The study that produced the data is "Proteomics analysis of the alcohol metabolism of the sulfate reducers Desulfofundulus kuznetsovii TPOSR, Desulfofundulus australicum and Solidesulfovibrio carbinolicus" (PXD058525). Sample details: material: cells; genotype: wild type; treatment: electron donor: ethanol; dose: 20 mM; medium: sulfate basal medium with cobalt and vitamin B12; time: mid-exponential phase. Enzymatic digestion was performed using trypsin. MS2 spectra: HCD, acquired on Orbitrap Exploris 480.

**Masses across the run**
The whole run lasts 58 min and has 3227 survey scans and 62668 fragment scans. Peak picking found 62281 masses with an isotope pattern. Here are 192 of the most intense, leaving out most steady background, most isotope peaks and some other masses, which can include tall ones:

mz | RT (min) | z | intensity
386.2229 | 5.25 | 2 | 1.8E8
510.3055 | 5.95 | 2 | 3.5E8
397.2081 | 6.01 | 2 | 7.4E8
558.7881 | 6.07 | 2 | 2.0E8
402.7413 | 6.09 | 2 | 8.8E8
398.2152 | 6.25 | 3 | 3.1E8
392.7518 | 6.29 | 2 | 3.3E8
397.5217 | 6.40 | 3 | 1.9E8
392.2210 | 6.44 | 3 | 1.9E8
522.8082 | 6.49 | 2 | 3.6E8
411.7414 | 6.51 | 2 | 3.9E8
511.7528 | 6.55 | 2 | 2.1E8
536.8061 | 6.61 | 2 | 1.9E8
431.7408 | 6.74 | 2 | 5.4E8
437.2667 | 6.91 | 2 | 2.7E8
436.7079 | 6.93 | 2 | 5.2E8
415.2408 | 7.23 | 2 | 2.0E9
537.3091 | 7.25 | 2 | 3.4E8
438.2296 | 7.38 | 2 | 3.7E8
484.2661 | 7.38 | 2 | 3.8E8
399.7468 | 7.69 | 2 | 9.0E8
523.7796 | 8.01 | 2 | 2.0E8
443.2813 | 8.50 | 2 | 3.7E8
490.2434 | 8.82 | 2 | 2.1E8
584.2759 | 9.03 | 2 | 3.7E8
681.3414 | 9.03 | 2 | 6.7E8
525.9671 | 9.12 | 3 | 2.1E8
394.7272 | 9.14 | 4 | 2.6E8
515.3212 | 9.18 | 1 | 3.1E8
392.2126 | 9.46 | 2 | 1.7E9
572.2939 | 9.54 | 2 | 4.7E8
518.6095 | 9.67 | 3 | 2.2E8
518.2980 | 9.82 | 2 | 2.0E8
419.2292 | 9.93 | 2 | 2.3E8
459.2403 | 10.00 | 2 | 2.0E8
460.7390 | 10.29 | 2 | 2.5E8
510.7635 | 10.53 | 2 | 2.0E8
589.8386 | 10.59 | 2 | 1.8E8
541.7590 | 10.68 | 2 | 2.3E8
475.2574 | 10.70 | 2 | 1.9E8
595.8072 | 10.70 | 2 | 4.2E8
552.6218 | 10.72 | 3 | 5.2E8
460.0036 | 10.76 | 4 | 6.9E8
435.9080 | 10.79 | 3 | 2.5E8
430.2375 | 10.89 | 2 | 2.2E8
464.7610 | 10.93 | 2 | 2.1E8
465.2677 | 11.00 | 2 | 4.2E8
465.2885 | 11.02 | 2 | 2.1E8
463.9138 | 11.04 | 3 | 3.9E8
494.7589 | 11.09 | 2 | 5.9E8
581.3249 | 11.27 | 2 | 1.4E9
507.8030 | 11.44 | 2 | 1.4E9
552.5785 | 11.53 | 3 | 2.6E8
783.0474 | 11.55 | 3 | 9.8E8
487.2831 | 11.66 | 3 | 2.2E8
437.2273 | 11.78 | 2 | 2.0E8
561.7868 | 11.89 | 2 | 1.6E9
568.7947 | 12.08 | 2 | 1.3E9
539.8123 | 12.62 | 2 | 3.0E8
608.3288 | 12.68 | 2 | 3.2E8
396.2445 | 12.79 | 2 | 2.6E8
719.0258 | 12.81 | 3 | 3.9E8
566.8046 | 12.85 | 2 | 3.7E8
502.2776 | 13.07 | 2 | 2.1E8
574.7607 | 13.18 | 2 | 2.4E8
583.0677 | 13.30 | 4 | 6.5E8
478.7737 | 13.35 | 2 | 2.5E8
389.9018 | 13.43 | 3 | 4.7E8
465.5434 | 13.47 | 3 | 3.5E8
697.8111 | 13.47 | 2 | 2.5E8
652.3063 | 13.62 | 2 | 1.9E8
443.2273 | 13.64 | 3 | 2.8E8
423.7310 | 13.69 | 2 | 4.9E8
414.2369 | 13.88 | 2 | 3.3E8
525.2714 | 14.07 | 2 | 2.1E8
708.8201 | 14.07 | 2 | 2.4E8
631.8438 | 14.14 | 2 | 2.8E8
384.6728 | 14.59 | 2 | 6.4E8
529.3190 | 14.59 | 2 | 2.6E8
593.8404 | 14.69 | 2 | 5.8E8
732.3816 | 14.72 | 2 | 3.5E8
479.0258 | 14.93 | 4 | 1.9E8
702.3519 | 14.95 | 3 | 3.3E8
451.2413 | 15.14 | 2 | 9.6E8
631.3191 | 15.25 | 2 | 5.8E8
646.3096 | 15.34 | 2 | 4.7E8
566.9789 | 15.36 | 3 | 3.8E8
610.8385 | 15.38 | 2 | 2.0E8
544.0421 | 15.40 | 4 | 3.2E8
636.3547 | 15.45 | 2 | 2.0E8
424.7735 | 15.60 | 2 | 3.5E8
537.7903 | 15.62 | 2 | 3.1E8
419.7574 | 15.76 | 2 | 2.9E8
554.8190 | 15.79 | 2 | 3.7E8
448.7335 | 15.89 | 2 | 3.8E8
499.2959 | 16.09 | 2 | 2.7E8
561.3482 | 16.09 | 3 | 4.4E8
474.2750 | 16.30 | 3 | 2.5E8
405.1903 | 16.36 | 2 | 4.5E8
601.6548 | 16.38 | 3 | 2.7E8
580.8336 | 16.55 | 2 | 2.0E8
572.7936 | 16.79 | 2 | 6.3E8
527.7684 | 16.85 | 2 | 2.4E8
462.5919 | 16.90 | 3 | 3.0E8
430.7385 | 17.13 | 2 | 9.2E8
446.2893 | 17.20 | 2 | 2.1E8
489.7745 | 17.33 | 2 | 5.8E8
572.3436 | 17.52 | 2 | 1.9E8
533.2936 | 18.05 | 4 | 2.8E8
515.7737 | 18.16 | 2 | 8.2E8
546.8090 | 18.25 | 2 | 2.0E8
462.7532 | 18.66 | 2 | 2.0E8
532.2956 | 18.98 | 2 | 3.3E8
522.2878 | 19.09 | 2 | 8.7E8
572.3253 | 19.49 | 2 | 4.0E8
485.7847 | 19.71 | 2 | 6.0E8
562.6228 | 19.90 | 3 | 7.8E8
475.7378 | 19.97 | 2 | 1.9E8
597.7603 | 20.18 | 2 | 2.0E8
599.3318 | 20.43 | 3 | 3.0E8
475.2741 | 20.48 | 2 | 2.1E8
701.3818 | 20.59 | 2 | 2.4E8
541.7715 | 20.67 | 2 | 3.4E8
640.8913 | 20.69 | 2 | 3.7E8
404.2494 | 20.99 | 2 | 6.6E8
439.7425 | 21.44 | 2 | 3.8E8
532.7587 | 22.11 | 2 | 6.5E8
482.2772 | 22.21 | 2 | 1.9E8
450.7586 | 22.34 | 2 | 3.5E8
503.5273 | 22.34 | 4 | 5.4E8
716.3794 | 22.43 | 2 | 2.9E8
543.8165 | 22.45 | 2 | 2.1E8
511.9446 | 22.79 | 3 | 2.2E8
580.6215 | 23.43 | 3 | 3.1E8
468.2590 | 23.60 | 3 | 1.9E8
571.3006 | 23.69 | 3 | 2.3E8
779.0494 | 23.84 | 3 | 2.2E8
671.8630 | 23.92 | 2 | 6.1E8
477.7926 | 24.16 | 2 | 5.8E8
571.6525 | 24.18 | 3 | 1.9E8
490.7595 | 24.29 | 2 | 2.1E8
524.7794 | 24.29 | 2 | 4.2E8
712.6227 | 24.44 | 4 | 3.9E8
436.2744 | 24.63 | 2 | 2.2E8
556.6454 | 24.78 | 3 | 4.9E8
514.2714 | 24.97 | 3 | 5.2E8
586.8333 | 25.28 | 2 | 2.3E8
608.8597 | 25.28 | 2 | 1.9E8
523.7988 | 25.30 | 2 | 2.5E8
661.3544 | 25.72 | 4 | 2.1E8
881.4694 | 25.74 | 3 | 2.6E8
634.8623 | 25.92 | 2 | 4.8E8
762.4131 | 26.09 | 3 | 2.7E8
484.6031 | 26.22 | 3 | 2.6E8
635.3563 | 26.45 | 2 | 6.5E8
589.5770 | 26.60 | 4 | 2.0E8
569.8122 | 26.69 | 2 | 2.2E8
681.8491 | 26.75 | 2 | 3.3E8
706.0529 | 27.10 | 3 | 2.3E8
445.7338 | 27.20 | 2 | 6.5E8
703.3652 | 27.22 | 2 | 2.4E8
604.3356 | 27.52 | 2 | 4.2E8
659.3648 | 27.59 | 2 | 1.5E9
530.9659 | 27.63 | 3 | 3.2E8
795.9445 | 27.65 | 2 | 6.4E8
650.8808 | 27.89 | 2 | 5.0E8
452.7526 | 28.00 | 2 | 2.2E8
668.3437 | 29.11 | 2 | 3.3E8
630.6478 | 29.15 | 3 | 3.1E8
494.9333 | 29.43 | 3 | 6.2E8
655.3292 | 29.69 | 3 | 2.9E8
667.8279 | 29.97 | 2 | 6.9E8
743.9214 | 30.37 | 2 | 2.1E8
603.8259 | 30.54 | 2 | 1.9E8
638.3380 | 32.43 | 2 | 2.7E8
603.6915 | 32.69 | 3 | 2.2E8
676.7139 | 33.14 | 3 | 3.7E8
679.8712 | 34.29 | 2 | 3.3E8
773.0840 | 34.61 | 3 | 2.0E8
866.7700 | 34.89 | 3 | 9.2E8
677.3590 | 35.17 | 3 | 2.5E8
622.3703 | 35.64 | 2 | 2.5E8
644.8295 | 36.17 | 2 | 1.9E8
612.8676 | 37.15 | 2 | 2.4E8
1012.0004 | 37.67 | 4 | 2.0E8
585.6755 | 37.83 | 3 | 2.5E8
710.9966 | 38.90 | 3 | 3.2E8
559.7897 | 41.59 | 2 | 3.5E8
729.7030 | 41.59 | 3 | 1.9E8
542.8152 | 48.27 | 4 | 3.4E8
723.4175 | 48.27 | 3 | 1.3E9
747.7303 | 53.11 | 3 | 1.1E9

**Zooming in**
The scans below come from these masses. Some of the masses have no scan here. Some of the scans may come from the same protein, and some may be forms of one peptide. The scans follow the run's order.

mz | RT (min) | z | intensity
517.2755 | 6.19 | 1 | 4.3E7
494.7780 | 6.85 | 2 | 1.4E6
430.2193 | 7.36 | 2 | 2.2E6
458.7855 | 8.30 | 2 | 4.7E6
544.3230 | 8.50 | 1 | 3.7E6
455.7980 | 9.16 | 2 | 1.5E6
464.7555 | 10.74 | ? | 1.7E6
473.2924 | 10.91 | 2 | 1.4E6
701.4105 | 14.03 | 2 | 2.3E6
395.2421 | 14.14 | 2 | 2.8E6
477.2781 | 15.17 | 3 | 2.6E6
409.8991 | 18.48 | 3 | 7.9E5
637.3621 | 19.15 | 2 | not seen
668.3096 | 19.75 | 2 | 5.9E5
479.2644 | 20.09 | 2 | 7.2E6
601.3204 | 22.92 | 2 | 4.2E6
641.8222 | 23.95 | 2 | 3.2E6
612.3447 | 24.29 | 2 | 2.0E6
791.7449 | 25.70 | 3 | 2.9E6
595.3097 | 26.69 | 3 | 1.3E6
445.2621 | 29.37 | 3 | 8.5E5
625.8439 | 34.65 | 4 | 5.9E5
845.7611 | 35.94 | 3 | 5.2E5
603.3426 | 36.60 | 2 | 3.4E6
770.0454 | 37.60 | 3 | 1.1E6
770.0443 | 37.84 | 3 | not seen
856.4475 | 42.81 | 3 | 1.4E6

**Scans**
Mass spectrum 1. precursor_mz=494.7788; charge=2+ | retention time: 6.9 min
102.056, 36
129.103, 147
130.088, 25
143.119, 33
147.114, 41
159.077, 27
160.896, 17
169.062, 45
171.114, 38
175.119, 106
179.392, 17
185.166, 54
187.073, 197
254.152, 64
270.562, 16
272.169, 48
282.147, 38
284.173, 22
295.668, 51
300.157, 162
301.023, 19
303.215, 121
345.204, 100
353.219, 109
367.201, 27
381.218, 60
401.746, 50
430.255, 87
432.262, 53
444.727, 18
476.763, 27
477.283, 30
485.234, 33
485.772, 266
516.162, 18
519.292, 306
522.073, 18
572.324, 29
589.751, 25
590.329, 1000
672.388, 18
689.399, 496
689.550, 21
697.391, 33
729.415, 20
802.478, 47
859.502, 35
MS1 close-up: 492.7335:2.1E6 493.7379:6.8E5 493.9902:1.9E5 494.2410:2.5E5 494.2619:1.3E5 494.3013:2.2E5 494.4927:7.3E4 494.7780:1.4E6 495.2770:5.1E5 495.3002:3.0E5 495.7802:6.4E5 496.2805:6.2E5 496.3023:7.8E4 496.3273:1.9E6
Fragment annotation:
- 175.119: y1 +R
- 303.215: y2 +K
- 432.262: y3 +E
- 519.292: y4 +S
- 590.329: y5 +A
- 295.668: y5++
- 689.399: y6 +V
- 345.204: y6++
- 802.478: y7 +L
- 401.746: y7++
- 859.502: y8 +G
- 430.255: y8++
- 187.073: b2 +EG
- 300.157: b3 +L
- 572.324: y5-H2O
- 169.062: b2-H2O
- 282.147: b3-H2O
- 381.218: b4-H2O
- 102.056: a1
- 159.077: a2
- 485.772: p-H2O++
- 143.119: int GL-CO
- 171.114: int GL
Candidates, best first:
  EGLVASEKR	firm
Source protein: Penicillin-binding protein (C3Y92_04585, A0A4P6HHR4, Solidesulfovibrio carbinolicus)

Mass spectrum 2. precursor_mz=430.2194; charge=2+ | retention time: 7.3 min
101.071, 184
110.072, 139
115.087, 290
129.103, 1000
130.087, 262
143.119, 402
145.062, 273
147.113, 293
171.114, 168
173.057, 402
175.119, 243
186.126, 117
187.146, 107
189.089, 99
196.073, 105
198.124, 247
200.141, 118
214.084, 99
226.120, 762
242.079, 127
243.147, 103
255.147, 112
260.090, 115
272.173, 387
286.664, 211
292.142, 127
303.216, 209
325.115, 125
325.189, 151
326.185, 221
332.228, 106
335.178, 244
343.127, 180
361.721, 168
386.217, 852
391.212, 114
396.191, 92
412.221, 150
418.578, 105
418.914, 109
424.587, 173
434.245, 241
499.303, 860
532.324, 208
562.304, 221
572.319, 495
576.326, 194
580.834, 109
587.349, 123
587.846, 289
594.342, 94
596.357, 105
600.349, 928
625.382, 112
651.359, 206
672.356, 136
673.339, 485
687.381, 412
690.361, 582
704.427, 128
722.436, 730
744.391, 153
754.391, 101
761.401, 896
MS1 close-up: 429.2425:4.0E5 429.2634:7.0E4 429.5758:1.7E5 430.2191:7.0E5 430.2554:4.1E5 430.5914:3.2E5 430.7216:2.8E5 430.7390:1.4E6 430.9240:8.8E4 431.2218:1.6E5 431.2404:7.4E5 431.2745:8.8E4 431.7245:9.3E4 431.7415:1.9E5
Fragment annotation:
- 175.119: y1 +R
- 272.173: y2 +P
- 386.217: y3 +N
- 499.303: y4 +I
- 600.349: y5 +T
- 687.381: y6 +S
- 173.057: b2 +DG
- 260.090: b3 +S
- 255.147: y2-NH3
- 242.079: b3-H2O
- 343.127: b4-H2O
- 145.062: a2
- 325.189: int INP
Candidates, best first:
  DGSTINPR	firm
Source protein: Penicillin-binding protein (C3Y92_04585, A0A4P6HHR4, Solidesulfovibrio carbinolicus)

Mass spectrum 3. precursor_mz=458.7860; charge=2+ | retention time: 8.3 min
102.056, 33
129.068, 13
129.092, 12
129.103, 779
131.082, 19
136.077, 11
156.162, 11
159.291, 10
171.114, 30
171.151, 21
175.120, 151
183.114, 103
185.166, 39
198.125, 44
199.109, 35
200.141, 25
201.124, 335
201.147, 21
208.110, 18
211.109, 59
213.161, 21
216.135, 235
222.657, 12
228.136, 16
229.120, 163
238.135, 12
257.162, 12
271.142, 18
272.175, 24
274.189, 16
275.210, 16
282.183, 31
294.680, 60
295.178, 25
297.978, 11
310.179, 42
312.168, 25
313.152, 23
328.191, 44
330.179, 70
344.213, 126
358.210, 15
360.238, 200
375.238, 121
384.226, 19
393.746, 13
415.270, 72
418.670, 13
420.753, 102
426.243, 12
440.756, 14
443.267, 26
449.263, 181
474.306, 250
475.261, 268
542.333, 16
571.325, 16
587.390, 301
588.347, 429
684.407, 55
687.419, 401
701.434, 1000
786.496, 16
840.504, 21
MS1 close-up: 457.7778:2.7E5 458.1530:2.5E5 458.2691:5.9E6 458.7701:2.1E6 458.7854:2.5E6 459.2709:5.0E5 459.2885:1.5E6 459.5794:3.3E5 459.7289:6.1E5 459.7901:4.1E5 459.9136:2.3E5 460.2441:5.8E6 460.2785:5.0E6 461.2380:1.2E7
Fragment annotation:
- 175.120: y1 +R
- 274.189: y2 +V
- 375.238: y3 +T
- 474.306: y4 +V
- 587.390: y5 +L
- 701.434: y6 +N
- 415.270: y7++ +K
- 216.135: b2 +SK
- 330.179: b3 +N
- 443.267: b4 +L
- 542.333: b5 +V
- 257.162: y2-NH3
- 358.210: y3-NH3
- 684.407: y6-NH3
- 198.125: b2-H2O
- 199.109: b2-NH3
- 312.168: b3-H2O
- 313.152: b3-NH3
Candidates, best first:
  SKNLVTVR	firm
Source protein: Penicillin-binding protein (C3Y92_04585, A0A4P6HHR4, Solidesulfovibrio carbinolicus)
Likely co-fragmented peptide: EVVLDGKR (2+), giving b2 229.120, b3 328.191, y3 360.238, y5 588.347, y6 687.419

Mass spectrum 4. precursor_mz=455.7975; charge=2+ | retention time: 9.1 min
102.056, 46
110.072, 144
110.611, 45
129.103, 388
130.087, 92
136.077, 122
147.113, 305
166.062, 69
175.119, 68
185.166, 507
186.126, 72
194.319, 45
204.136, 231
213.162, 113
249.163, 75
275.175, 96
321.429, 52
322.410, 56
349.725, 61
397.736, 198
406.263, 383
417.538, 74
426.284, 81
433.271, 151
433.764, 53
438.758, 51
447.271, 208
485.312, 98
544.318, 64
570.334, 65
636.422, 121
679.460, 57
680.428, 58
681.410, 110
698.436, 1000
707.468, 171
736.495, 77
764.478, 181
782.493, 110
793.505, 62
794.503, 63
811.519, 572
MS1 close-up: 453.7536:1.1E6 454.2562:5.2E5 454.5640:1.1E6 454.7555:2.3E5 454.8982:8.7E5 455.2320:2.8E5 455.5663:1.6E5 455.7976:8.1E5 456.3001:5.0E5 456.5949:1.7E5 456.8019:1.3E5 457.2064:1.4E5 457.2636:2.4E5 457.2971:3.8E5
Fragment annotation:
- 147.113: y1 +K
- 204.136: y2 +G
- 275.175: y3 +A
- 485.312: y5 +PL
- 698.436: y7 +GR
- 349.725: y7++
- 811.519: y8 +L
- 406.263: y8++
- 213.162: b2 +VL
- 426.284: b4 +GR
- 636.422: b6 +PL
- 707.468: b7 +A
- 764.478: b8 +G
- 129.103: y1-H2O
- 130.087: y1-NH3
- 186.126: y2-H2O
- 681.410: y7-NH3
- 794.503: y8-NH3
- 185.166: a2
Candidates, best first:
  VLGRPLAGK	firm
Source protein: Penicillin-binding protein (C3Y92_04585, A0A4P6HHR4, Solidesulfovibrio carbinolicus)

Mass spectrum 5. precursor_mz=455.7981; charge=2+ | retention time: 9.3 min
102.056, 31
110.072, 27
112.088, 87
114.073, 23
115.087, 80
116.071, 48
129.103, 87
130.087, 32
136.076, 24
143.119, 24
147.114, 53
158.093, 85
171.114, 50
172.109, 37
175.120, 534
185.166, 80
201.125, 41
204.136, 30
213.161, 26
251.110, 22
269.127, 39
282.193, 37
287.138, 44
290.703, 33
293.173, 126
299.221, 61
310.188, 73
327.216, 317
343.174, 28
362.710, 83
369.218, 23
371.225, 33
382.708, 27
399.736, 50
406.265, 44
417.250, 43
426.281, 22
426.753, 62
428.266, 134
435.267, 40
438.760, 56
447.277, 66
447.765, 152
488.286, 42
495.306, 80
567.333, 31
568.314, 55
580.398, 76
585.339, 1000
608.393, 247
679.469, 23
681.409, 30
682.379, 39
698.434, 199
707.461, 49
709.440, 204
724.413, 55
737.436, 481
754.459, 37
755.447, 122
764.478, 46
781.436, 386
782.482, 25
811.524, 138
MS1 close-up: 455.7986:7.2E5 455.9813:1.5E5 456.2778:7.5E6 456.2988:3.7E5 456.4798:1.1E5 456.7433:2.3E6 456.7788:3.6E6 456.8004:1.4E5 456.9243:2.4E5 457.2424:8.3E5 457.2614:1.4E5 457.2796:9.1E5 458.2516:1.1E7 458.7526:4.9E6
Same precursor as scan 4 and at about the same time. Shared peaks include scan 4's b4, b7, b8, y1, y2, y7, y8 and y8++.
Fragment annotation:
- 147.114: y1 +K
- 204.136: y2 +G
- 698.434: y7
- 811.524: y8 +L
- 406.265: y8++
- 213.161: b2 +VL
- 426.281: b4 +GR
- 707.461: b7 +PLA
- 764.478: b8 +G
- 129.103: y1-H2O
- 130.087: y1-NH3
- 681.409: y7-NH3
- 185.166: a2
- 679.469: a7
- 112.088: immonium R-NH3
Candidates, best first:
  VLGRPLAGK	good
Source protein: Penicillin-binding protein (C3Y92_04585, A0A4P6HHR4, Solidesulfovibrio carbinolicus)

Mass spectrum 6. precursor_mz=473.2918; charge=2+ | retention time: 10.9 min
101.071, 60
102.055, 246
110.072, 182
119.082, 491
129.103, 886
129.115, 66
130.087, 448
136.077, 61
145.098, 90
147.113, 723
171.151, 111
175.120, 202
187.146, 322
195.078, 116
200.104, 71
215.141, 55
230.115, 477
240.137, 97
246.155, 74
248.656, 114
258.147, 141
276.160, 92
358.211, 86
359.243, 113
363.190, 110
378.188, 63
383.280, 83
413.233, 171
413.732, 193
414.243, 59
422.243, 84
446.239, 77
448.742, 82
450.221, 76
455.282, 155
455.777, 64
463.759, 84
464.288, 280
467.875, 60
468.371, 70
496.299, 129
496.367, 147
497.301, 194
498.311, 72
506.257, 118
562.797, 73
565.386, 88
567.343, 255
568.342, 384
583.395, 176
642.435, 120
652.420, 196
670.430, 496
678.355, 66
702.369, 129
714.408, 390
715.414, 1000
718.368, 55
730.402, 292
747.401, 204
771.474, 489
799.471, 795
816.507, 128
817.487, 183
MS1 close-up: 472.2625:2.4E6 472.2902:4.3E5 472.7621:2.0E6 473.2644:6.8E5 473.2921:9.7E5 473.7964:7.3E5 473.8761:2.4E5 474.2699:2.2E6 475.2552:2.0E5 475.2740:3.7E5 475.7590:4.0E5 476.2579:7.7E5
Fragment annotation:
- 147.113: y1 +K
- 276.160: y2 +E
- 363.190: y3 +S
- 450.221: y4 +S
- 383.280: b3 +RLL
- 496.367: b4 +L
- 583.395: b5 +S
- 670.430: b6 +S
- 799.471: b7 +E
- 129.103: y1-H2O
- 130.087: y1-NH3
- 258.147: y2-H2O
- 771.474: y7-H2O
- 565.386: b5-H2O
- 652.420: b6-H2O
- 129.115: a1
- 468.371: a4
- 642.435: a6
- 464.288: p-H2O++
- 102.055: immonium E
Candidates, best first:
  RLLLSSEK	good
Source protein: Penicillin-binding protein (C3Y92_04585, A0A4P6HHR4, Solidesulfovibrio carbinolicus)

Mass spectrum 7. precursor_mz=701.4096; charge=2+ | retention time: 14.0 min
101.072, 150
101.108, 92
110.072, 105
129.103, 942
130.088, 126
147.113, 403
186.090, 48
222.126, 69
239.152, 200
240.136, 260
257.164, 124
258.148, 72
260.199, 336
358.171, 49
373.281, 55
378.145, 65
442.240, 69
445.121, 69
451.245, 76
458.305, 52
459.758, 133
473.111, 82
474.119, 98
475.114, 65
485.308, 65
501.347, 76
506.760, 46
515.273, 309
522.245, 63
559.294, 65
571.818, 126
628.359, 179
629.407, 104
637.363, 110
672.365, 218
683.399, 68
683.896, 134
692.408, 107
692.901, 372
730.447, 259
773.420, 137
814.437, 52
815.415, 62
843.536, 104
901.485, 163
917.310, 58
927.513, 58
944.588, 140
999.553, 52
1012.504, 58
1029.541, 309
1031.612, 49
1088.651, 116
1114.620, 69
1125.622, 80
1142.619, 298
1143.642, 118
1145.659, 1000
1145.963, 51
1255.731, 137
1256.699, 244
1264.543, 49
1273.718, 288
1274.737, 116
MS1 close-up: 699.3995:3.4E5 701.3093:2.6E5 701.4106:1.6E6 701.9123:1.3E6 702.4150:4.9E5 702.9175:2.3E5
Fragment annotation:
- 147.113: y1 +K
- 260.199: y2 +I
- 373.281: y3 +I
- 501.347: y4 +Q
- 629.407: y5 +Q
- 730.447: y6 +T
- 843.536: y7 +I
- 944.588: y8 +T
- 1031.612: y9 +S
- 1088.651: y10 +G
- 1145.659: y11 +G
- 1273.718: y12 +Q
- 637.363: y12++
- 257.164: b2 +KQ
- 559.294: b6
- 672.365: b7 +I
- 773.420: b8 +T
- 901.485: b9 +Q
- 451.245: b9++
- 1029.541: b10 +Q
- 515.273: b10++
- 1142.619: b11 +I
- 571.818: b11++
- 1255.731: b12 +I
- 628.359: b12++
- 129.103: y1-H2O
- 130.088: y1-NH3
- 1256.699: y12-NH3
- 239.152: b2-H2O
- 240.136: b2-NH3
- 442.240: b9-H2O++
- 1012.504: b10-NH3
- 506.760: b10-NH3++
- 101.108: a1
- 692.408: p-H2O++
- 692.901: p-NH3++
- 186.090: int QG
- 358.171: int TQQ
- 101.072: immonium Q
Candidates, best first:
  KQGGSTITQQIIK	firm
Source protein: Penicillin-binding protein (C3Y92_04585, A0A4P6HHR4, Solidesulfovibrio carbinolicus)

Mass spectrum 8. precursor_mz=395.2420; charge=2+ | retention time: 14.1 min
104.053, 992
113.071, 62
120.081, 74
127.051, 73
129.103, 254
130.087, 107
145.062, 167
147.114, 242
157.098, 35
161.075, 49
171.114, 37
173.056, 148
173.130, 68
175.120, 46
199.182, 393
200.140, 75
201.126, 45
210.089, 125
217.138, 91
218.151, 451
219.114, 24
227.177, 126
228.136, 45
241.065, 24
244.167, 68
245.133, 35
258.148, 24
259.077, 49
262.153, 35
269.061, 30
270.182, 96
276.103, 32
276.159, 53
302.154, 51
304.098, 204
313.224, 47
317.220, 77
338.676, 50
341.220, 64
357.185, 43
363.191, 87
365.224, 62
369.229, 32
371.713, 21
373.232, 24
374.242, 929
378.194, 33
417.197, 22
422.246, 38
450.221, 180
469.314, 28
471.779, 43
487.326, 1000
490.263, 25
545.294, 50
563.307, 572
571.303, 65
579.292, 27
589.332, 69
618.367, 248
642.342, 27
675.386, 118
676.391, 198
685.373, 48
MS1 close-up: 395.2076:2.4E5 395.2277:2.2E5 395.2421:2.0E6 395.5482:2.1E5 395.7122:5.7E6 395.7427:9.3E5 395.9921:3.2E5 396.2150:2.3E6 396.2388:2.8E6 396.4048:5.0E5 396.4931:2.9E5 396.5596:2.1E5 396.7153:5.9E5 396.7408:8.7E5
Compared with scan 6, this peptide measures about 156.10 Da lighter. The peaks in common include scan 6's y1, y2, y3 and y4. Shifted by that mass: scan 6's b3 to 227.177 (b2 here).
Fragment annotation:
- 147.114: y1 +K
- 276.159: y2 +E
- 363.191: y3 +S
- 450.221: y4 +S
- 563.307: y5 +L
- 676.391: y6 +L
- 227.177: b2 +LL
- 129.103: y1-H2O
- 130.087: y1-NH3
- 258.148: y2-H2O
- 545.294: y5-H2O
- 199.182: a2
Candidates, best first:
  LLLSSEK	firm
Source protein: Penicillin-binding protein (C3Y92_04585, A0A4P6HHR4, Solidesulfovibrio carbinolicus)
Likely co-fragmented peptide: DGMIGVAK (2+), giving b2 173.056, y2 218.151, b3 304.098, y3 317.220, y4 374.242, y5 487.326, y6 618.367, y7 675.386

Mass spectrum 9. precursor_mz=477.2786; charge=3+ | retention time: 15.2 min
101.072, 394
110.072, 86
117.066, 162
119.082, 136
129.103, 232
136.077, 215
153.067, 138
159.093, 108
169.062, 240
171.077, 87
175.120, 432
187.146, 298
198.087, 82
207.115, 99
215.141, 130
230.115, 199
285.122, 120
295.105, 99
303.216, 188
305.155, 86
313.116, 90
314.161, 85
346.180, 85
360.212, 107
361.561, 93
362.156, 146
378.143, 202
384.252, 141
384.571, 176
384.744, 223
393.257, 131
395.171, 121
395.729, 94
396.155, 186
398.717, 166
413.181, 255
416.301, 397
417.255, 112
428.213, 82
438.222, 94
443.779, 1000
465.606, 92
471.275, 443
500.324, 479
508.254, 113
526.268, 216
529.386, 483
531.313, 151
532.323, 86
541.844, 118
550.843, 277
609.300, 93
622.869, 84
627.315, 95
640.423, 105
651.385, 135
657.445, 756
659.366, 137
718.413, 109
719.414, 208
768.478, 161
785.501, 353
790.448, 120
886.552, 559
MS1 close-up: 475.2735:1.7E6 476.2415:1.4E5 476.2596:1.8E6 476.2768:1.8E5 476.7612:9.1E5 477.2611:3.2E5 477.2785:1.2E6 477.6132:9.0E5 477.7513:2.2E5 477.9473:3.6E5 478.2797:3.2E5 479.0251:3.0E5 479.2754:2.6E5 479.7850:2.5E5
Fragment annotation:
- 175.120: y1 +R
- 303.216: y2 +K
- 416.301: y3 +I
- 529.386: y4 +I
- 657.445: y5 +Q
- 785.501: y6 +Q
- 393.257: y6++
- 886.552: y7 +T
- 443.779: y7++
- 500.324: y8++ +I
- 550.843: y9++ +T
- 622.869: y11++ +GS
- 651.385: y12++ +G
- 640.423: y5-NH3
- 768.478: y6-NH3
- 384.744: y6-NH3++
- 541.844: y9-H2O++
- 169.062: b2-NH3
- 313.116: b4-NH3
- 413.181: b5-H2O
- 526.268: b6-H2O
- 627.315: b7-H2O
- 101.072: a1
- 471.275: p-H2O+++
- 187.146: int TI-CO
- 215.141: int TI
- 230.115: int TQ
Candidates, best first:
  QGGSTITQQIIKR	firm
Source protein: Penicillin-binding protein (C3Y92_04585, A0A4P6HHR4, Solidesulfovibrio carbinolicus)

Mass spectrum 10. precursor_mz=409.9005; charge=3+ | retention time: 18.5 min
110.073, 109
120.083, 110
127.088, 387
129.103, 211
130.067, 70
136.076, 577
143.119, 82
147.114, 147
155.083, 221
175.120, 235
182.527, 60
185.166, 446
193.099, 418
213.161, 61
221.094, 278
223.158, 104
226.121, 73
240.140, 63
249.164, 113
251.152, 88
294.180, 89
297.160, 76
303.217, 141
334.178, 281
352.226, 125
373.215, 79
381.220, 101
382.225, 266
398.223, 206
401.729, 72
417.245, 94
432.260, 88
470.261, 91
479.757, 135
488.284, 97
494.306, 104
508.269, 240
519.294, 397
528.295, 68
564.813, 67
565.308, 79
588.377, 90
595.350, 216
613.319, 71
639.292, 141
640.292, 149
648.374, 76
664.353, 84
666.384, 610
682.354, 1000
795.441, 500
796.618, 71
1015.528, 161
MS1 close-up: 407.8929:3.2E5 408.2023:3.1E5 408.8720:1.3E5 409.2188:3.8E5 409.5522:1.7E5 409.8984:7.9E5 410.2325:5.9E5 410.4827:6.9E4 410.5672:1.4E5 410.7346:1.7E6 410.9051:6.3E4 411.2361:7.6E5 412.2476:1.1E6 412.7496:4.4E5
Fragment annotation:
- 175.120: y1 +R
- 303.217: y2 +K
- 432.260: y3 +E
- 519.294: y4 +S
- 682.354: y5 +Y
- 795.441: y6 +L
- 398.223: y6++
- 479.757: y7++ +Y
- 1015.528: y8 +G
- 508.269: y8++
- 564.813: y9++ +L
- 213.161: b2 +VL
- 664.353: y5-H2O
- 185.166: a2
- 193.099: int GY-CO
- 221.094: int GY
- 334.178: int LGY
- 136.076: immonium Y
Candidates, best first:
  VLGYLYSEKR	firm
Source protein: Penicillin-binding protein (C3Y92_04585, A0A4P6HHR4, Solidesulfovibrio carbinolicus)

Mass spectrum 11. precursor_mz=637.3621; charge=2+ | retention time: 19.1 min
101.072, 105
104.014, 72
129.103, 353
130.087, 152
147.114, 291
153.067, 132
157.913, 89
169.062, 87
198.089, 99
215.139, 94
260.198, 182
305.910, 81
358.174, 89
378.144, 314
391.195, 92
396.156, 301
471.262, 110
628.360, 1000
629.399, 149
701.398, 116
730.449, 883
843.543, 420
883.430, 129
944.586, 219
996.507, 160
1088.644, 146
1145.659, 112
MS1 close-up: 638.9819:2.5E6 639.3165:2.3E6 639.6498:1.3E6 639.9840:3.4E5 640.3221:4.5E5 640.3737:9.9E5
Against scan 7, the neutral mass is about 128.09 Da lighter. Recurring here: that scan's y1, y2, y5, y6, y7, y8, y10 and y11.
Fragment annotation:
- 147.114: y1 +K
- 260.198: y2 +I
- 629.399: y5 +QQI
- 730.449: y6 +T
- 843.543: y7 +I
- 944.586: y8 +T
- 1088.644: y10 +GS
- 1145.659: y11 +G
- 129.103: y1-H2O
- 130.087: y1-NH3
- 169.062: b2-NH3
- 883.430: b9-H2O
- 996.507: b10-H2O
- 101.072: a1
- 628.360: p-H2O++
- 215.139: int TI
- 358.174: int TQQ
- 471.262: int ITQQ
Candidates, best first:
  QGGSTITQQIIK	firm
Source protein: Penicillin-binding protein (C3Y92_04585, A0A4P6HHR4, Solidesulfovibrio carbinolicus)

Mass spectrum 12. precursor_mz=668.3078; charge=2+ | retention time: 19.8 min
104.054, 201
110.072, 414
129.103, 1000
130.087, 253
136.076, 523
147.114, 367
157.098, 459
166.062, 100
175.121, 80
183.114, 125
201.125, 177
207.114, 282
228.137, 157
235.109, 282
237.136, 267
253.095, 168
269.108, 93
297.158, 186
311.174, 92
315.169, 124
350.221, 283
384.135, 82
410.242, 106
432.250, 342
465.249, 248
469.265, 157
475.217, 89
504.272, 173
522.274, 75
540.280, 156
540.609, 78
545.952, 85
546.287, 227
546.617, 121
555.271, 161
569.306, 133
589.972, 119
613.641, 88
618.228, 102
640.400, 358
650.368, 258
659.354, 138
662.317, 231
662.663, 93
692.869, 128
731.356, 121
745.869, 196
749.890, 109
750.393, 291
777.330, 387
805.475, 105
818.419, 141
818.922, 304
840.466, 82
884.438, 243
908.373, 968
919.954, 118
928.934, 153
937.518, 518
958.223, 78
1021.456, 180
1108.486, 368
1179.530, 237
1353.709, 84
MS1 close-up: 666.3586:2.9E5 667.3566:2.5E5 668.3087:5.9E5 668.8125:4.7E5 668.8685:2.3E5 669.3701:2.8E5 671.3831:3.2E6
Fragment annotation:
- 147.114: y1 +K
- 777.330: y6
- 908.373: y7 +M
- 1021.456: y8 +I
- 1108.486: y9 +S
- 1179.530: y10 +A
- 157.098: b2 +GV
- 228.137: b3 +A
- 315.169: b4 +S
- 130.087: y1-NH3
- 297.158: b4-H2O
- 410.242: b5-H2O
- 129.103: a2
- 104.054: immonium M
Candidates, best first:
  GVASIMDEEQEK	good
Source protein: Penicillin-binding protein (C3Y92_04585, A0A4P6HHR4, Solidesulfovibrio carbinolicus)

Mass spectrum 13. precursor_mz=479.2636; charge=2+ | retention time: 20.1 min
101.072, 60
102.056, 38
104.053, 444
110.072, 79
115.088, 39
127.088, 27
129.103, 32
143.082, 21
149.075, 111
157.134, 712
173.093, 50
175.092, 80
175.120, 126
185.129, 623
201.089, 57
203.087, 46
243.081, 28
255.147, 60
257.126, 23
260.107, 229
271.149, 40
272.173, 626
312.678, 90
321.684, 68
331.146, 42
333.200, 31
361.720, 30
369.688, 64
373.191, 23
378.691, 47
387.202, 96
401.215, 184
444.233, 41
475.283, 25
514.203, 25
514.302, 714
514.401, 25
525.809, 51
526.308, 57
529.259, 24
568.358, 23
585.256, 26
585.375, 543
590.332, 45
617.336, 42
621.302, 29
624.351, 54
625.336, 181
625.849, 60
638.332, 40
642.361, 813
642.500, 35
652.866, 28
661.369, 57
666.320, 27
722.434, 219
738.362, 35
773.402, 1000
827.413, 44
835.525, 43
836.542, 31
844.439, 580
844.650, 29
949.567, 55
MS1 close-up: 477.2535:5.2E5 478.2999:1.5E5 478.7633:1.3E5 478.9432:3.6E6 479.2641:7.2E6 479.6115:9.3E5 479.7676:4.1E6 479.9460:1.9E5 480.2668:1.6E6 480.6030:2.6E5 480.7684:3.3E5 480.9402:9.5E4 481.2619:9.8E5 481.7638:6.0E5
Fragment annotation:
- 175.120: y1 +R
- 272.173: y2 +P
- 401.215: y3 +E
- 514.302: y4 +L
- 642.361: y5 +Q
- 321.684: y5++
- 773.402: y6 +M
- 387.202: y6++
- 844.439: y7 +A
- 185.129: b2 +LA
- 444.233: b4 +MQ
- 255.147: y2-NH3
- 624.351: y5-H2O
- 625.336: y5-NH3
- 312.678: y5-H2O++
- 378.691: y6-NH3++
- 827.413: y7-NH3
- 157.134: a2
- 175.092: int AM-CO
- 203.087: int AM
- 260.107: int MQ
- 331.146: int AMQ
- 373.191: int MQL
- 101.072: immonium Q
- 102.056: immonium E
- 104.053: immonium M
Candidates, best first:
  LAMQLEPR	good
Source protein: Penicillin-binding protein (C3Y92_04585, A0A4P6HHR4, Solidesulfovibrio carbinolicus)
Likely co-fragmented peptide: LAAETNLHPSILR (3+), giving y5 585.375, y6 722.434, y7 835.525, y8 949.567

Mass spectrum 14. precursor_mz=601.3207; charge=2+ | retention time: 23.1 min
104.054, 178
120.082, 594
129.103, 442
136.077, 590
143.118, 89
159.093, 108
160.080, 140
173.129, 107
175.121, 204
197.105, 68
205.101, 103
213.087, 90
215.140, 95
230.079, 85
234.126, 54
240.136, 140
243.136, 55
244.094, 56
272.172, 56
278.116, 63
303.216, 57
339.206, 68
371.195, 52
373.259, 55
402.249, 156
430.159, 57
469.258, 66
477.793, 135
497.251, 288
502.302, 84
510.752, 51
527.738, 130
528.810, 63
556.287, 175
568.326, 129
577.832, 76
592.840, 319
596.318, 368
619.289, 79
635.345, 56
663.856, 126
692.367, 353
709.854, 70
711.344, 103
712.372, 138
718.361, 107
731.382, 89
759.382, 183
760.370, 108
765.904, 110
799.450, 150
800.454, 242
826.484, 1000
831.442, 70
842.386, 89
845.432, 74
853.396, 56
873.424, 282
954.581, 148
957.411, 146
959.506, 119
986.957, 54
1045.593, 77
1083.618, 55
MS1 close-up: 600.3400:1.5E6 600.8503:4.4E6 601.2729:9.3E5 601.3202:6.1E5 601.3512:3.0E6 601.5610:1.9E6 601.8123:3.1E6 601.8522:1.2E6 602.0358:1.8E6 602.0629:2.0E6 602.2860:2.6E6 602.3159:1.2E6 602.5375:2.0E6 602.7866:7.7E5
Fragment annotation:
- 175.121: y1 +R
- 272.172: y2 +P
- 619.289: y5 +SME
- 718.361: y6 +V
- 831.442: y7 +I
- 959.506: y9 +GA
- 243.136: b2 +IE
- 371.195: b4 +GA
- 215.140: a2
- 104.054: immonium M
Candidates, best first:
  IEGAIVSMEPR	good
Source protein: Penicillin-binding protein (C3Y92_04585, A0A4P6HHR4, Solidesulfovibrio carbinolicus)

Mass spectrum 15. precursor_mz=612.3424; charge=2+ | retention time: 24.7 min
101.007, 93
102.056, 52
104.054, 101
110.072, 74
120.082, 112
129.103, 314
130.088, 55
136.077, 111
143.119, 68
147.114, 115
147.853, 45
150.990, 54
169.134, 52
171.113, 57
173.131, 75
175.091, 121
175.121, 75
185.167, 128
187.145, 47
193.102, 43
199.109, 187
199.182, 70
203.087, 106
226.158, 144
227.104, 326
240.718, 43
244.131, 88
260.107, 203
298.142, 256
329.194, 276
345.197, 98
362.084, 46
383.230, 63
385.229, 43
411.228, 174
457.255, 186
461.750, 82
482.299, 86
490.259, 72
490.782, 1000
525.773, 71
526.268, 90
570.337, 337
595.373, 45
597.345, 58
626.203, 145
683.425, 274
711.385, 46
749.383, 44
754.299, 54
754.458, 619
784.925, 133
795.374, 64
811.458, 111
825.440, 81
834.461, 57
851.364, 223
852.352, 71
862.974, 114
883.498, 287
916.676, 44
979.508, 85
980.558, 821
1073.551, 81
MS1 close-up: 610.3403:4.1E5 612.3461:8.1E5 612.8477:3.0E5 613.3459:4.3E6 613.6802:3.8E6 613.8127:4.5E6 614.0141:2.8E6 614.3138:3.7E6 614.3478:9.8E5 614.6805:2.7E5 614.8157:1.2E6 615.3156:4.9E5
Fragment annotation:
- 175.121: y1 +R
- 329.194: y3 +PG
- 457.255: y4 +Q
- 570.337: y5 +L
- 683.425: y6 +L
- 754.458: y7 +A
- 883.498: y8 +E
- 980.558: y9 +P
- 490.782: y9++
- 244.131: b3 +SGV
- 199.109: int PE-CO
- 227.104: int PE
- 298.142: int PEA
- 411.228: int PEAL
- 102.056: immonium E
Candidates, best first:
  SGVPEALLQPGR	firm
Source protein: Penicillin-binding protein (C3Y92_04585, A0A4P6HHR4, Solidesulfovibrio carbinolicus)

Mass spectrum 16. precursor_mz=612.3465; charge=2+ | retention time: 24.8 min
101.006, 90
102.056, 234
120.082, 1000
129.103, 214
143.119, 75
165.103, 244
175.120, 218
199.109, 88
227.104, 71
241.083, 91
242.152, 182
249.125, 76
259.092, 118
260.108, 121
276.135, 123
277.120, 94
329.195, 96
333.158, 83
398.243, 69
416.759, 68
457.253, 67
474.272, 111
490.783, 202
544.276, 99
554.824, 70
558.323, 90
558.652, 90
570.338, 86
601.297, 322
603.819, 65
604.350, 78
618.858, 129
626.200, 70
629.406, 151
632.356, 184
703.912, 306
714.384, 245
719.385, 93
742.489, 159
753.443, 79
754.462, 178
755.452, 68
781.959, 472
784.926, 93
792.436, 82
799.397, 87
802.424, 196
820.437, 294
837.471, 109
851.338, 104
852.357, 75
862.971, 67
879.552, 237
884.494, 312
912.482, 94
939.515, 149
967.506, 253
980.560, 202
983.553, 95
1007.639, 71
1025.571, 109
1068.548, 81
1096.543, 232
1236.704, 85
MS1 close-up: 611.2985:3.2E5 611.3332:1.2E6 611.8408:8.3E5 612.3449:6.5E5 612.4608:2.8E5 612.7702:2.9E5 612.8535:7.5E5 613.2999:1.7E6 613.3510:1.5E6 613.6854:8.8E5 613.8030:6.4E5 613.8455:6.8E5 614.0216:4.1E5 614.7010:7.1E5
The same precursor as scan 15 and at about the same time. Recurring here: that scan's y1, y3, y4, y5, y7, y9 and y9++.
Fragment annotation:
- 175.120: y1 +R
- 329.195: y3 +PG
- 457.253: y4 +Q
- 570.338: y5 +L
- 754.462: y7 +AL
- 980.560: y9 +PE
- 490.783: y9++
- 102.056: immonium E
Candidates, best first:
  SGVPEALLQPGR	good
Source protein: Penicillin-binding protein (C3Y92_04585, A0A4P6HHR4, Solidesulfovibrio carbinolicus)

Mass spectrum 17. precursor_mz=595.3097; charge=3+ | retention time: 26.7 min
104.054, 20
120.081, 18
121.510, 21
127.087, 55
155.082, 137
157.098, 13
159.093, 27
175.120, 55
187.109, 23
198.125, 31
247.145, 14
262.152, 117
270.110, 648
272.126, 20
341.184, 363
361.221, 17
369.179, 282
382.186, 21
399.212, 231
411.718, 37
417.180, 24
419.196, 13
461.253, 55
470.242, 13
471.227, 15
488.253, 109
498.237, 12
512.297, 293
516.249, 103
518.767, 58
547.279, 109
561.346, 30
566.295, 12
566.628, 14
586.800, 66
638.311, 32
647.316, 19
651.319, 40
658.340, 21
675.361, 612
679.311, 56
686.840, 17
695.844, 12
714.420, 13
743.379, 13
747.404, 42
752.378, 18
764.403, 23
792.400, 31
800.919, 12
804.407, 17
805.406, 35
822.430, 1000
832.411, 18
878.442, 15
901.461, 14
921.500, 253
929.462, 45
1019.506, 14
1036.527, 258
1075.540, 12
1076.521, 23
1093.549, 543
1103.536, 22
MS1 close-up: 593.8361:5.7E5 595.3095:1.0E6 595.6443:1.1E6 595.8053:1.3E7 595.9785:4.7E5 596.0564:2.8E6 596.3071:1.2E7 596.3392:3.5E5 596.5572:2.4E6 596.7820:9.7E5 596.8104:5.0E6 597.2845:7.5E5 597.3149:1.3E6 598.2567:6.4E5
Fragment annotation:
- 714.420: y6
- 566.295: y14+++
- 157.098: a2
- 159.093: immonium W
- 566.628: y14+++ 13C
Candidates, best first:
  SPWGEEVWVNKPEVK	tentative
Source protein: Penicillin-binding protein (C3Y92_04585, A0A4P6HHR4, Solidesulfovibrio carbinolicus), if the peptide is right
Likely co-fragmented peptide: QM(ox)SLLLRRPPGREAYPGDVFYLHSR (5+), giving y1 175.120, y2 262.152, y3 399.212, y4 512.297, y5 675.361, y6 822.430, y7 921.500, y8 1036.527, y9 1093.549

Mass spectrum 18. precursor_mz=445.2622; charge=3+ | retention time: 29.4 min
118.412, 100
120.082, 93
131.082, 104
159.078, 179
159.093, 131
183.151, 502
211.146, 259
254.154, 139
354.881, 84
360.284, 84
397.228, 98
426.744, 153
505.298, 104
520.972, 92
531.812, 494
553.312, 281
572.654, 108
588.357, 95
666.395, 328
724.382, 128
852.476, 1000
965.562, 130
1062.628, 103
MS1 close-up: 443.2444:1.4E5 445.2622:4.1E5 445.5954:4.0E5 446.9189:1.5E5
Fragment annotation:
- 553.312: y4
- 666.395: y5 +L
- 852.476: y6 +W
- 426.744: y6++
- 965.562: y7 +I
- 1062.628: y8 +P
- 531.812: y8++
- 588.357: y9++ +L
- 159.078: b2 +AS
- 254.154: b3-H2O
- 131.082: a2
- 183.151: int LP-CO
- 211.146: int LP
- 397.228: int PIW
- 159.093: immonium W
Candidates, best first:
  ASLPIWLSYRK	firm
Source protein: Penicillin-binding protein (C3Y92_04585, A0A4P6HHR4, Solidesulfovibrio carbinolicus)

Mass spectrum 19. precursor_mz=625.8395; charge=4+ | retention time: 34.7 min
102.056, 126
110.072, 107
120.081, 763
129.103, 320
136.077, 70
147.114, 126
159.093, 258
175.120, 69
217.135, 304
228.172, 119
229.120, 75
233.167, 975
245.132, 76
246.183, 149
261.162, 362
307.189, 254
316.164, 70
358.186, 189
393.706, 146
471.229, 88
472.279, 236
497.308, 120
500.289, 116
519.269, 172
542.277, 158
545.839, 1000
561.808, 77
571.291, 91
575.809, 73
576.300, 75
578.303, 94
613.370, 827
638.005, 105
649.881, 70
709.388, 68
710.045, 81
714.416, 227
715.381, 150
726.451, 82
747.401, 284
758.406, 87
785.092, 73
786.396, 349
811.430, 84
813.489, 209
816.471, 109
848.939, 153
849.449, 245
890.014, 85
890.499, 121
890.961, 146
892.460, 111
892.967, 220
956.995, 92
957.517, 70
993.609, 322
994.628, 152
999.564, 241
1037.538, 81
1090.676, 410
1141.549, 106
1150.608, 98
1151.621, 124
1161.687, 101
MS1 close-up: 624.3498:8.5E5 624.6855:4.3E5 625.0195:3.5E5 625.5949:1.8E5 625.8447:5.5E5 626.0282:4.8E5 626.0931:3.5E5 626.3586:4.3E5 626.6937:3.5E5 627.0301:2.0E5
Fragment annotation:
- 147.114: y1 +K
- 246.183: y2 +V
- 472.279: y4 +PE
- 714.416: y6 +NK
- 813.489: y7 +V
- 999.564: y8 +W
- 500.289: y8++
- 848.939: y14++
- 892.460: y15++ +S
- 638.005: y16+++ +K
- 261.162: b2 +FI
- 785.092: b20+++
- 129.103: y1-H2O
- 228.172: y2-H2O
- 233.167: a2
- 102.056: immonium E
- 120.081: immonium F
- 159.093: immonium W
- 892.967: y15++ 13C
Candidates, best first:
  FILDVKSPWGEEVWVNKPEVK as its M+1 isotope	firm
Source protein: Penicillin-binding protein (C3Y92_04585, A0A4P6HHR4, Solidesulfovibrio carbinolicus)

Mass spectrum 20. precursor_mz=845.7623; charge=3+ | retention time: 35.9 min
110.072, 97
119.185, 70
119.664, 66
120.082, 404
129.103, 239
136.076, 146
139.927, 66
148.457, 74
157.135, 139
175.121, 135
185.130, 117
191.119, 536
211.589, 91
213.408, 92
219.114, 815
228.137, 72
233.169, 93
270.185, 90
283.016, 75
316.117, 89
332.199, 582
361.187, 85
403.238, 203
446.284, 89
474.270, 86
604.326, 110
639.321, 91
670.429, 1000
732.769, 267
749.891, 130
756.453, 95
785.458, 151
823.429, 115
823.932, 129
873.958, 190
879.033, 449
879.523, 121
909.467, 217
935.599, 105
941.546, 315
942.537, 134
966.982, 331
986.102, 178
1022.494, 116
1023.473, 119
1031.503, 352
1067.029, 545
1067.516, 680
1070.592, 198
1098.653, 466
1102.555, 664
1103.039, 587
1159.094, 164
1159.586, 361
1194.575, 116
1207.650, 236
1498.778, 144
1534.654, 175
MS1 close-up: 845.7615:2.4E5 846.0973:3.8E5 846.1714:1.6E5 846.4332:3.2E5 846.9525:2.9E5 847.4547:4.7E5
Fragment annotation:
- 175.121: y1 +R
- 670.429: y6
- 785.458: y7 +D
- 941.546: y9 +GV
- 1070.592: y10 +E
- 1207.650: y11 +H
- 604.326: y11++
- 1498.778: y13 +YQ
- 749.891: y13++
- 823.429: y14++ +F
- 873.958: y15++ +T
- 909.467: y16++ +A
- 966.982: y17++ +D
- 1031.503: y18++ +E
- 1067.029: y19++ +A
- 1102.555: y20++ +A
- 1159.094: y21++ +L
- 219.114: b2 +AF
- 332.199: b3 +L
- 403.238: b4 +A
- 474.270: b5 +A
- 1022.494: y18-H2O++
- 1023.473: b19-H2O++
- 191.119: a2
- 157.135: int LA-CO
- 185.130: int LA
- 316.117: int AED
- 110.072: immonium H
- 120.082: immonium F
- 136.076: immonium Y
- 823.932: y14++ 13C
- 1159.586: y21++ 13C
Candidates, best first:
  AFLAAEDATFYQHEGVDPTAILR	firm
Source protein: Penicillin-binding protein (C3Y92_04585, A0A4P6HHR4, Solidesulfovibrio carbinolicus)

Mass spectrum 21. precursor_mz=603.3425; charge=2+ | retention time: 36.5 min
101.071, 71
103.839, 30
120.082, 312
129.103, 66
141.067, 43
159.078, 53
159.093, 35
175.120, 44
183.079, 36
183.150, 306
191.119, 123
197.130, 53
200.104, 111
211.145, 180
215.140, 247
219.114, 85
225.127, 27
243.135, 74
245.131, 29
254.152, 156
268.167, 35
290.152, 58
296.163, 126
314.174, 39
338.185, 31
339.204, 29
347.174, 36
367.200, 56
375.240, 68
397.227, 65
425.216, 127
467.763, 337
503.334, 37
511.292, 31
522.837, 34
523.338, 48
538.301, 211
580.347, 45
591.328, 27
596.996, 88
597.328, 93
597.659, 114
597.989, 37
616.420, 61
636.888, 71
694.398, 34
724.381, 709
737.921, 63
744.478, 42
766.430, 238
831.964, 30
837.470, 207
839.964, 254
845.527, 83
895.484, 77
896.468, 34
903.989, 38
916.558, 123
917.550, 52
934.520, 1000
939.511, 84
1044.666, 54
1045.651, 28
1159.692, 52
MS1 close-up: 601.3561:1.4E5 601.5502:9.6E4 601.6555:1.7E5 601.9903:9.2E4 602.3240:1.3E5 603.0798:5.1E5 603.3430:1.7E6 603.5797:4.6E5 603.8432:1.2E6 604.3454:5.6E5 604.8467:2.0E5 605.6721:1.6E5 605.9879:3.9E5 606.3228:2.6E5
Compared with scan 18, this peptide measures about 128.09 Da lighter. The peaks in common include scan 18's b2. Moved by the same mass: scan 18's y4 to 425.216 (y3 here), y5 to 538.301 (y4 here), y6 to 724.381 (y5 here), y7 to 837.470 (y6 here), y8 to 934.520 (y7 here).
Fragment annotation:
- 175.120: y1 +R
- 338.185: y2 +Y
- 425.216: y3 +S
- 538.301: y4 +L
- 724.381: y5 +W
- 837.470: y6 +I
- 934.520: y7 +P
- 467.763: y7++
- 159.078: b2 +AS
- 141.067: b2-H2O
- 254.152: b3-H2O
- 183.150: int LP-CO
- 211.145: int LP
- 397.227: int PIW
- 159.093: immonium W
Candidates, best first:
  ASLPIWLSYR	firm
Source protein: Penicillin-binding protein (C3Y92_04585, A0A4P6HHR4, Solidesulfovibrio carbinolicus)

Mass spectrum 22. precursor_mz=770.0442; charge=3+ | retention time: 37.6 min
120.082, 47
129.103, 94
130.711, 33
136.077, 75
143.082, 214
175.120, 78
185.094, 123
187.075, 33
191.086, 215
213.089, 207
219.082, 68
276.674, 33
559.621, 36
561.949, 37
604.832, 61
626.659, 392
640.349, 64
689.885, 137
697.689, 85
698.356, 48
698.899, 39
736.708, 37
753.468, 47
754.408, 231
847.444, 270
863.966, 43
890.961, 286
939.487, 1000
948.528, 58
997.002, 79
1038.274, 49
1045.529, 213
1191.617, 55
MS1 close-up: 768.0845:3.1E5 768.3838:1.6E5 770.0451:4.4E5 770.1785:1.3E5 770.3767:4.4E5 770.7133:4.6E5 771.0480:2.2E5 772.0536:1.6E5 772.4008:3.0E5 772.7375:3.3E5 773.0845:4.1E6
Fragment annotation:
- 175.120: y1 +R
- 604.832: y9++
- 640.349: y10++ +A
- 689.885: y11++ +V
- 754.408: y12++ +E
- 847.444: y13++ +W
- 890.961: y14++ +S
- 939.487: y15++ +P
- 997.002: y16++ +D
- 1045.529: y17++ +P
- 219.082: b2 +SM
- 1191.617: y9-NH3
- 191.086: a2
- 185.094: int PS
- 213.089: int PD
- 120.082: immonium F
- 136.077: immonium Y
Candidates, best first:
  SMPDPSWEVAPFYLEEVRR	firm
Source protein: Penicillin-binding protein (C3Y92_04585, A0A4P6HHR4, Solidesulfovibrio carbinolicus)

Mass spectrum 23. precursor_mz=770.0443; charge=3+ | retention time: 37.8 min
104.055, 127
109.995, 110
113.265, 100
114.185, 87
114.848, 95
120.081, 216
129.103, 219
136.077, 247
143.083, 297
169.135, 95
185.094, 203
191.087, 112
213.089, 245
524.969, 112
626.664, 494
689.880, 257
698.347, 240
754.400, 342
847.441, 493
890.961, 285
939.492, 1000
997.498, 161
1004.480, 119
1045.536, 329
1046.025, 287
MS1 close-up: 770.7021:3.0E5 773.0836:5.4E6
The same precursor as scan 22 and at about the same time. Recurring here: that scan's y11++, y12++, y13++, y14++, y15++ and y17++.
Fragment annotation:
- 689.880: y11++
- 754.400: y12++ +E
- 847.441: y13++ +W
- 890.961: y14++ +S
- 939.492: y15++ +P
- 1045.536: y17++ +PD
- 191.087: a2
- 185.094: int PS
- 213.089: int PD
- 104.055: immonium M
- 120.081: immonium F
- 136.077: immonium Y
Candidates, best first:
  SMPDPSWEVAPFYLEEVRR	good
Source protein: Penicillin-binding protein (C3Y92_04585, A0A4P6HHR4, Solidesulfovibrio carbinolicus)

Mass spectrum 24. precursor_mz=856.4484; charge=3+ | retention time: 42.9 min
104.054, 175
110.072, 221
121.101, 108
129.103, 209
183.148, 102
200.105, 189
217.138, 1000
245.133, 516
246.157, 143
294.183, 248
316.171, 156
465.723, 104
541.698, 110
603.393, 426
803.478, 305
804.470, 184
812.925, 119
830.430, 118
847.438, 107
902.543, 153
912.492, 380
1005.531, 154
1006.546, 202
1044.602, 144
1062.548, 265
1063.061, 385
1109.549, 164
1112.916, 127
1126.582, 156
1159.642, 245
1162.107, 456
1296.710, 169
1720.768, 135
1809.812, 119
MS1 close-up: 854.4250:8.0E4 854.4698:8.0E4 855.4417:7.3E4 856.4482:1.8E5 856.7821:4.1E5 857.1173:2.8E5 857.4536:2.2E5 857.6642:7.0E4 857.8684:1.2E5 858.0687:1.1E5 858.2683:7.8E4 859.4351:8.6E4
Fragment annotation:
- 294.183: y2 +FK
- 603.393: y5 +PLV
- 803.478: y7 +AE
- 902.543: y8 +V
- 1044.602: y10 +AA
- 1159.642: y11 +D
- 1296.710: y12 +H
- 912.492: y17++
- 1005.531: y18++ +W
- 1062.548: y19++ +N
- 1126.582: y20++ +Q
- 1162.107: y21++ +A
- 245.133: b2 +ML
- 316.171: b3 +A
- 129.103: y1-H2O
- 847.438: y16-NH3++
- 217.138: a2
- 200.105: int AQ
- 104.054: immonium M
- 110.072: immonium H
Candidates, best first:
  MLAQNWISQAQHDAAVAEPLVFK	firm
Source protein: Penicillin-binding protein (C3Y92_04585, A0A4P6HHR4, Solidesulfovibrio carbinolicus)

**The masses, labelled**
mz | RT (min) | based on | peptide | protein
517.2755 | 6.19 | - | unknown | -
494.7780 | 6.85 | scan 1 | EGLVASEKR | Penicillin-binding protein (A0A4P6HHR4)
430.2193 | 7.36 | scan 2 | DGSTINPR | Penicillin-binding protein (A0A4P6HHR4)
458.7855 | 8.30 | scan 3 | SKNLVTVR | Penicillin-binding protein (A0A4P6HHR4)
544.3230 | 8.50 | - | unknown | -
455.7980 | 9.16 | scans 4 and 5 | VLGRPLAGK | Penicillin-binding protein (A0A4P6HHR4)
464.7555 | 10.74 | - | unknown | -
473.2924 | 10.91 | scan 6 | RLLLSSEK | Penicillin-binding protein (A0A4P6HHR4)
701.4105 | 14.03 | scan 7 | KQGGSTITQQIIK | Penicillin-binding protein (A0A4P6HHR4)
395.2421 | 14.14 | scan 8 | LLLSSEK | Penicillin-binding protein (A0A4P6HHR4)
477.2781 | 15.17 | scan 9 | QGGSTITQQIIKR | Penicillin-binding protein (A0A4P6HHR4)
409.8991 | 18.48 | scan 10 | VLGYLYSEKR | Penicillin-binding protein (A0A4P6HHR4)
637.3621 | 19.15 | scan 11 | QGGSTITQQIIK | Penicillin-binding protein (A0A4P6HHR4)
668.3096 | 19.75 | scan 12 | GVASIMDEEQEK | Penicillin-binding protein (A0A4P6HHR4)
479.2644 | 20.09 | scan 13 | LAMQLEPR | Penicillin-binding protein (A0A4P6HHR4)
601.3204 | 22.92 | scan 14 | IEGAIVSMEPR | Penicillin-binding protein (A0A4P6HHR4)
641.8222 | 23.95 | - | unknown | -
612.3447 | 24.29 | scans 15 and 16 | SGVPEALLQPGR | Penicillin-binding protein (A0A4P6HHR4)
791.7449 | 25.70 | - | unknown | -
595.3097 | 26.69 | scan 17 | SPWGEEVWVNKPEVK (uncertain) | Penicillin-binding protein (A0A4P6HHR4), if the peptide is right
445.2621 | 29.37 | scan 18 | ASLPIWLSYRK | Penicillin-binding protein (A0A4P6HHR4)
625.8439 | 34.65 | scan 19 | FILDVKSPWGEEVWVNKPEVK as its M+1 isotope | Penicillin-binding protein (A0A4P6HHR4)
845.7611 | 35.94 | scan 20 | AFLAAEDATFYQHEGVDPTAILR | Penicillin-binding protein (A0A4P6HHR4)
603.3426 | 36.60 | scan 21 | ASLPIWLSYR | Penicillin-binding protein (A0A4P6HHR4)
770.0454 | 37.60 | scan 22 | SMPDPSWEVAPFYLEEVRR | Penicillin-binding protein (A0A4P6HHR4)
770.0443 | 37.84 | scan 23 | SMPDPSWEVAPFYLEEVRR | Penicillin-binding protein (A0A4P6HHR4)
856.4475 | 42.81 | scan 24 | MLAQNWISQAQHDAAVAEPLVFK | Penicillin-binding protein (A0A4P6HHR4)

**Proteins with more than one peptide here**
- Scans 1, 2, 3, 4, 5, 6, 7, 8, 9, 10, 11, 12, 13, 14, 15, 16, 18, 19, 20, 21, 22, 23 and 24: 20 peptides of Penicillin-binding protein (C3Y92_04585, A0A4P6HHR4, Solidesulfovibrio carbinolicus). These scans cover residues 58-67, 82-104, 116-136, 230-271, 307-315, 337-348, 452-470, 559-566, 617-645, 674-682, 724-734 and 770-781 of its 802 residues. Scan 17 may belong here too.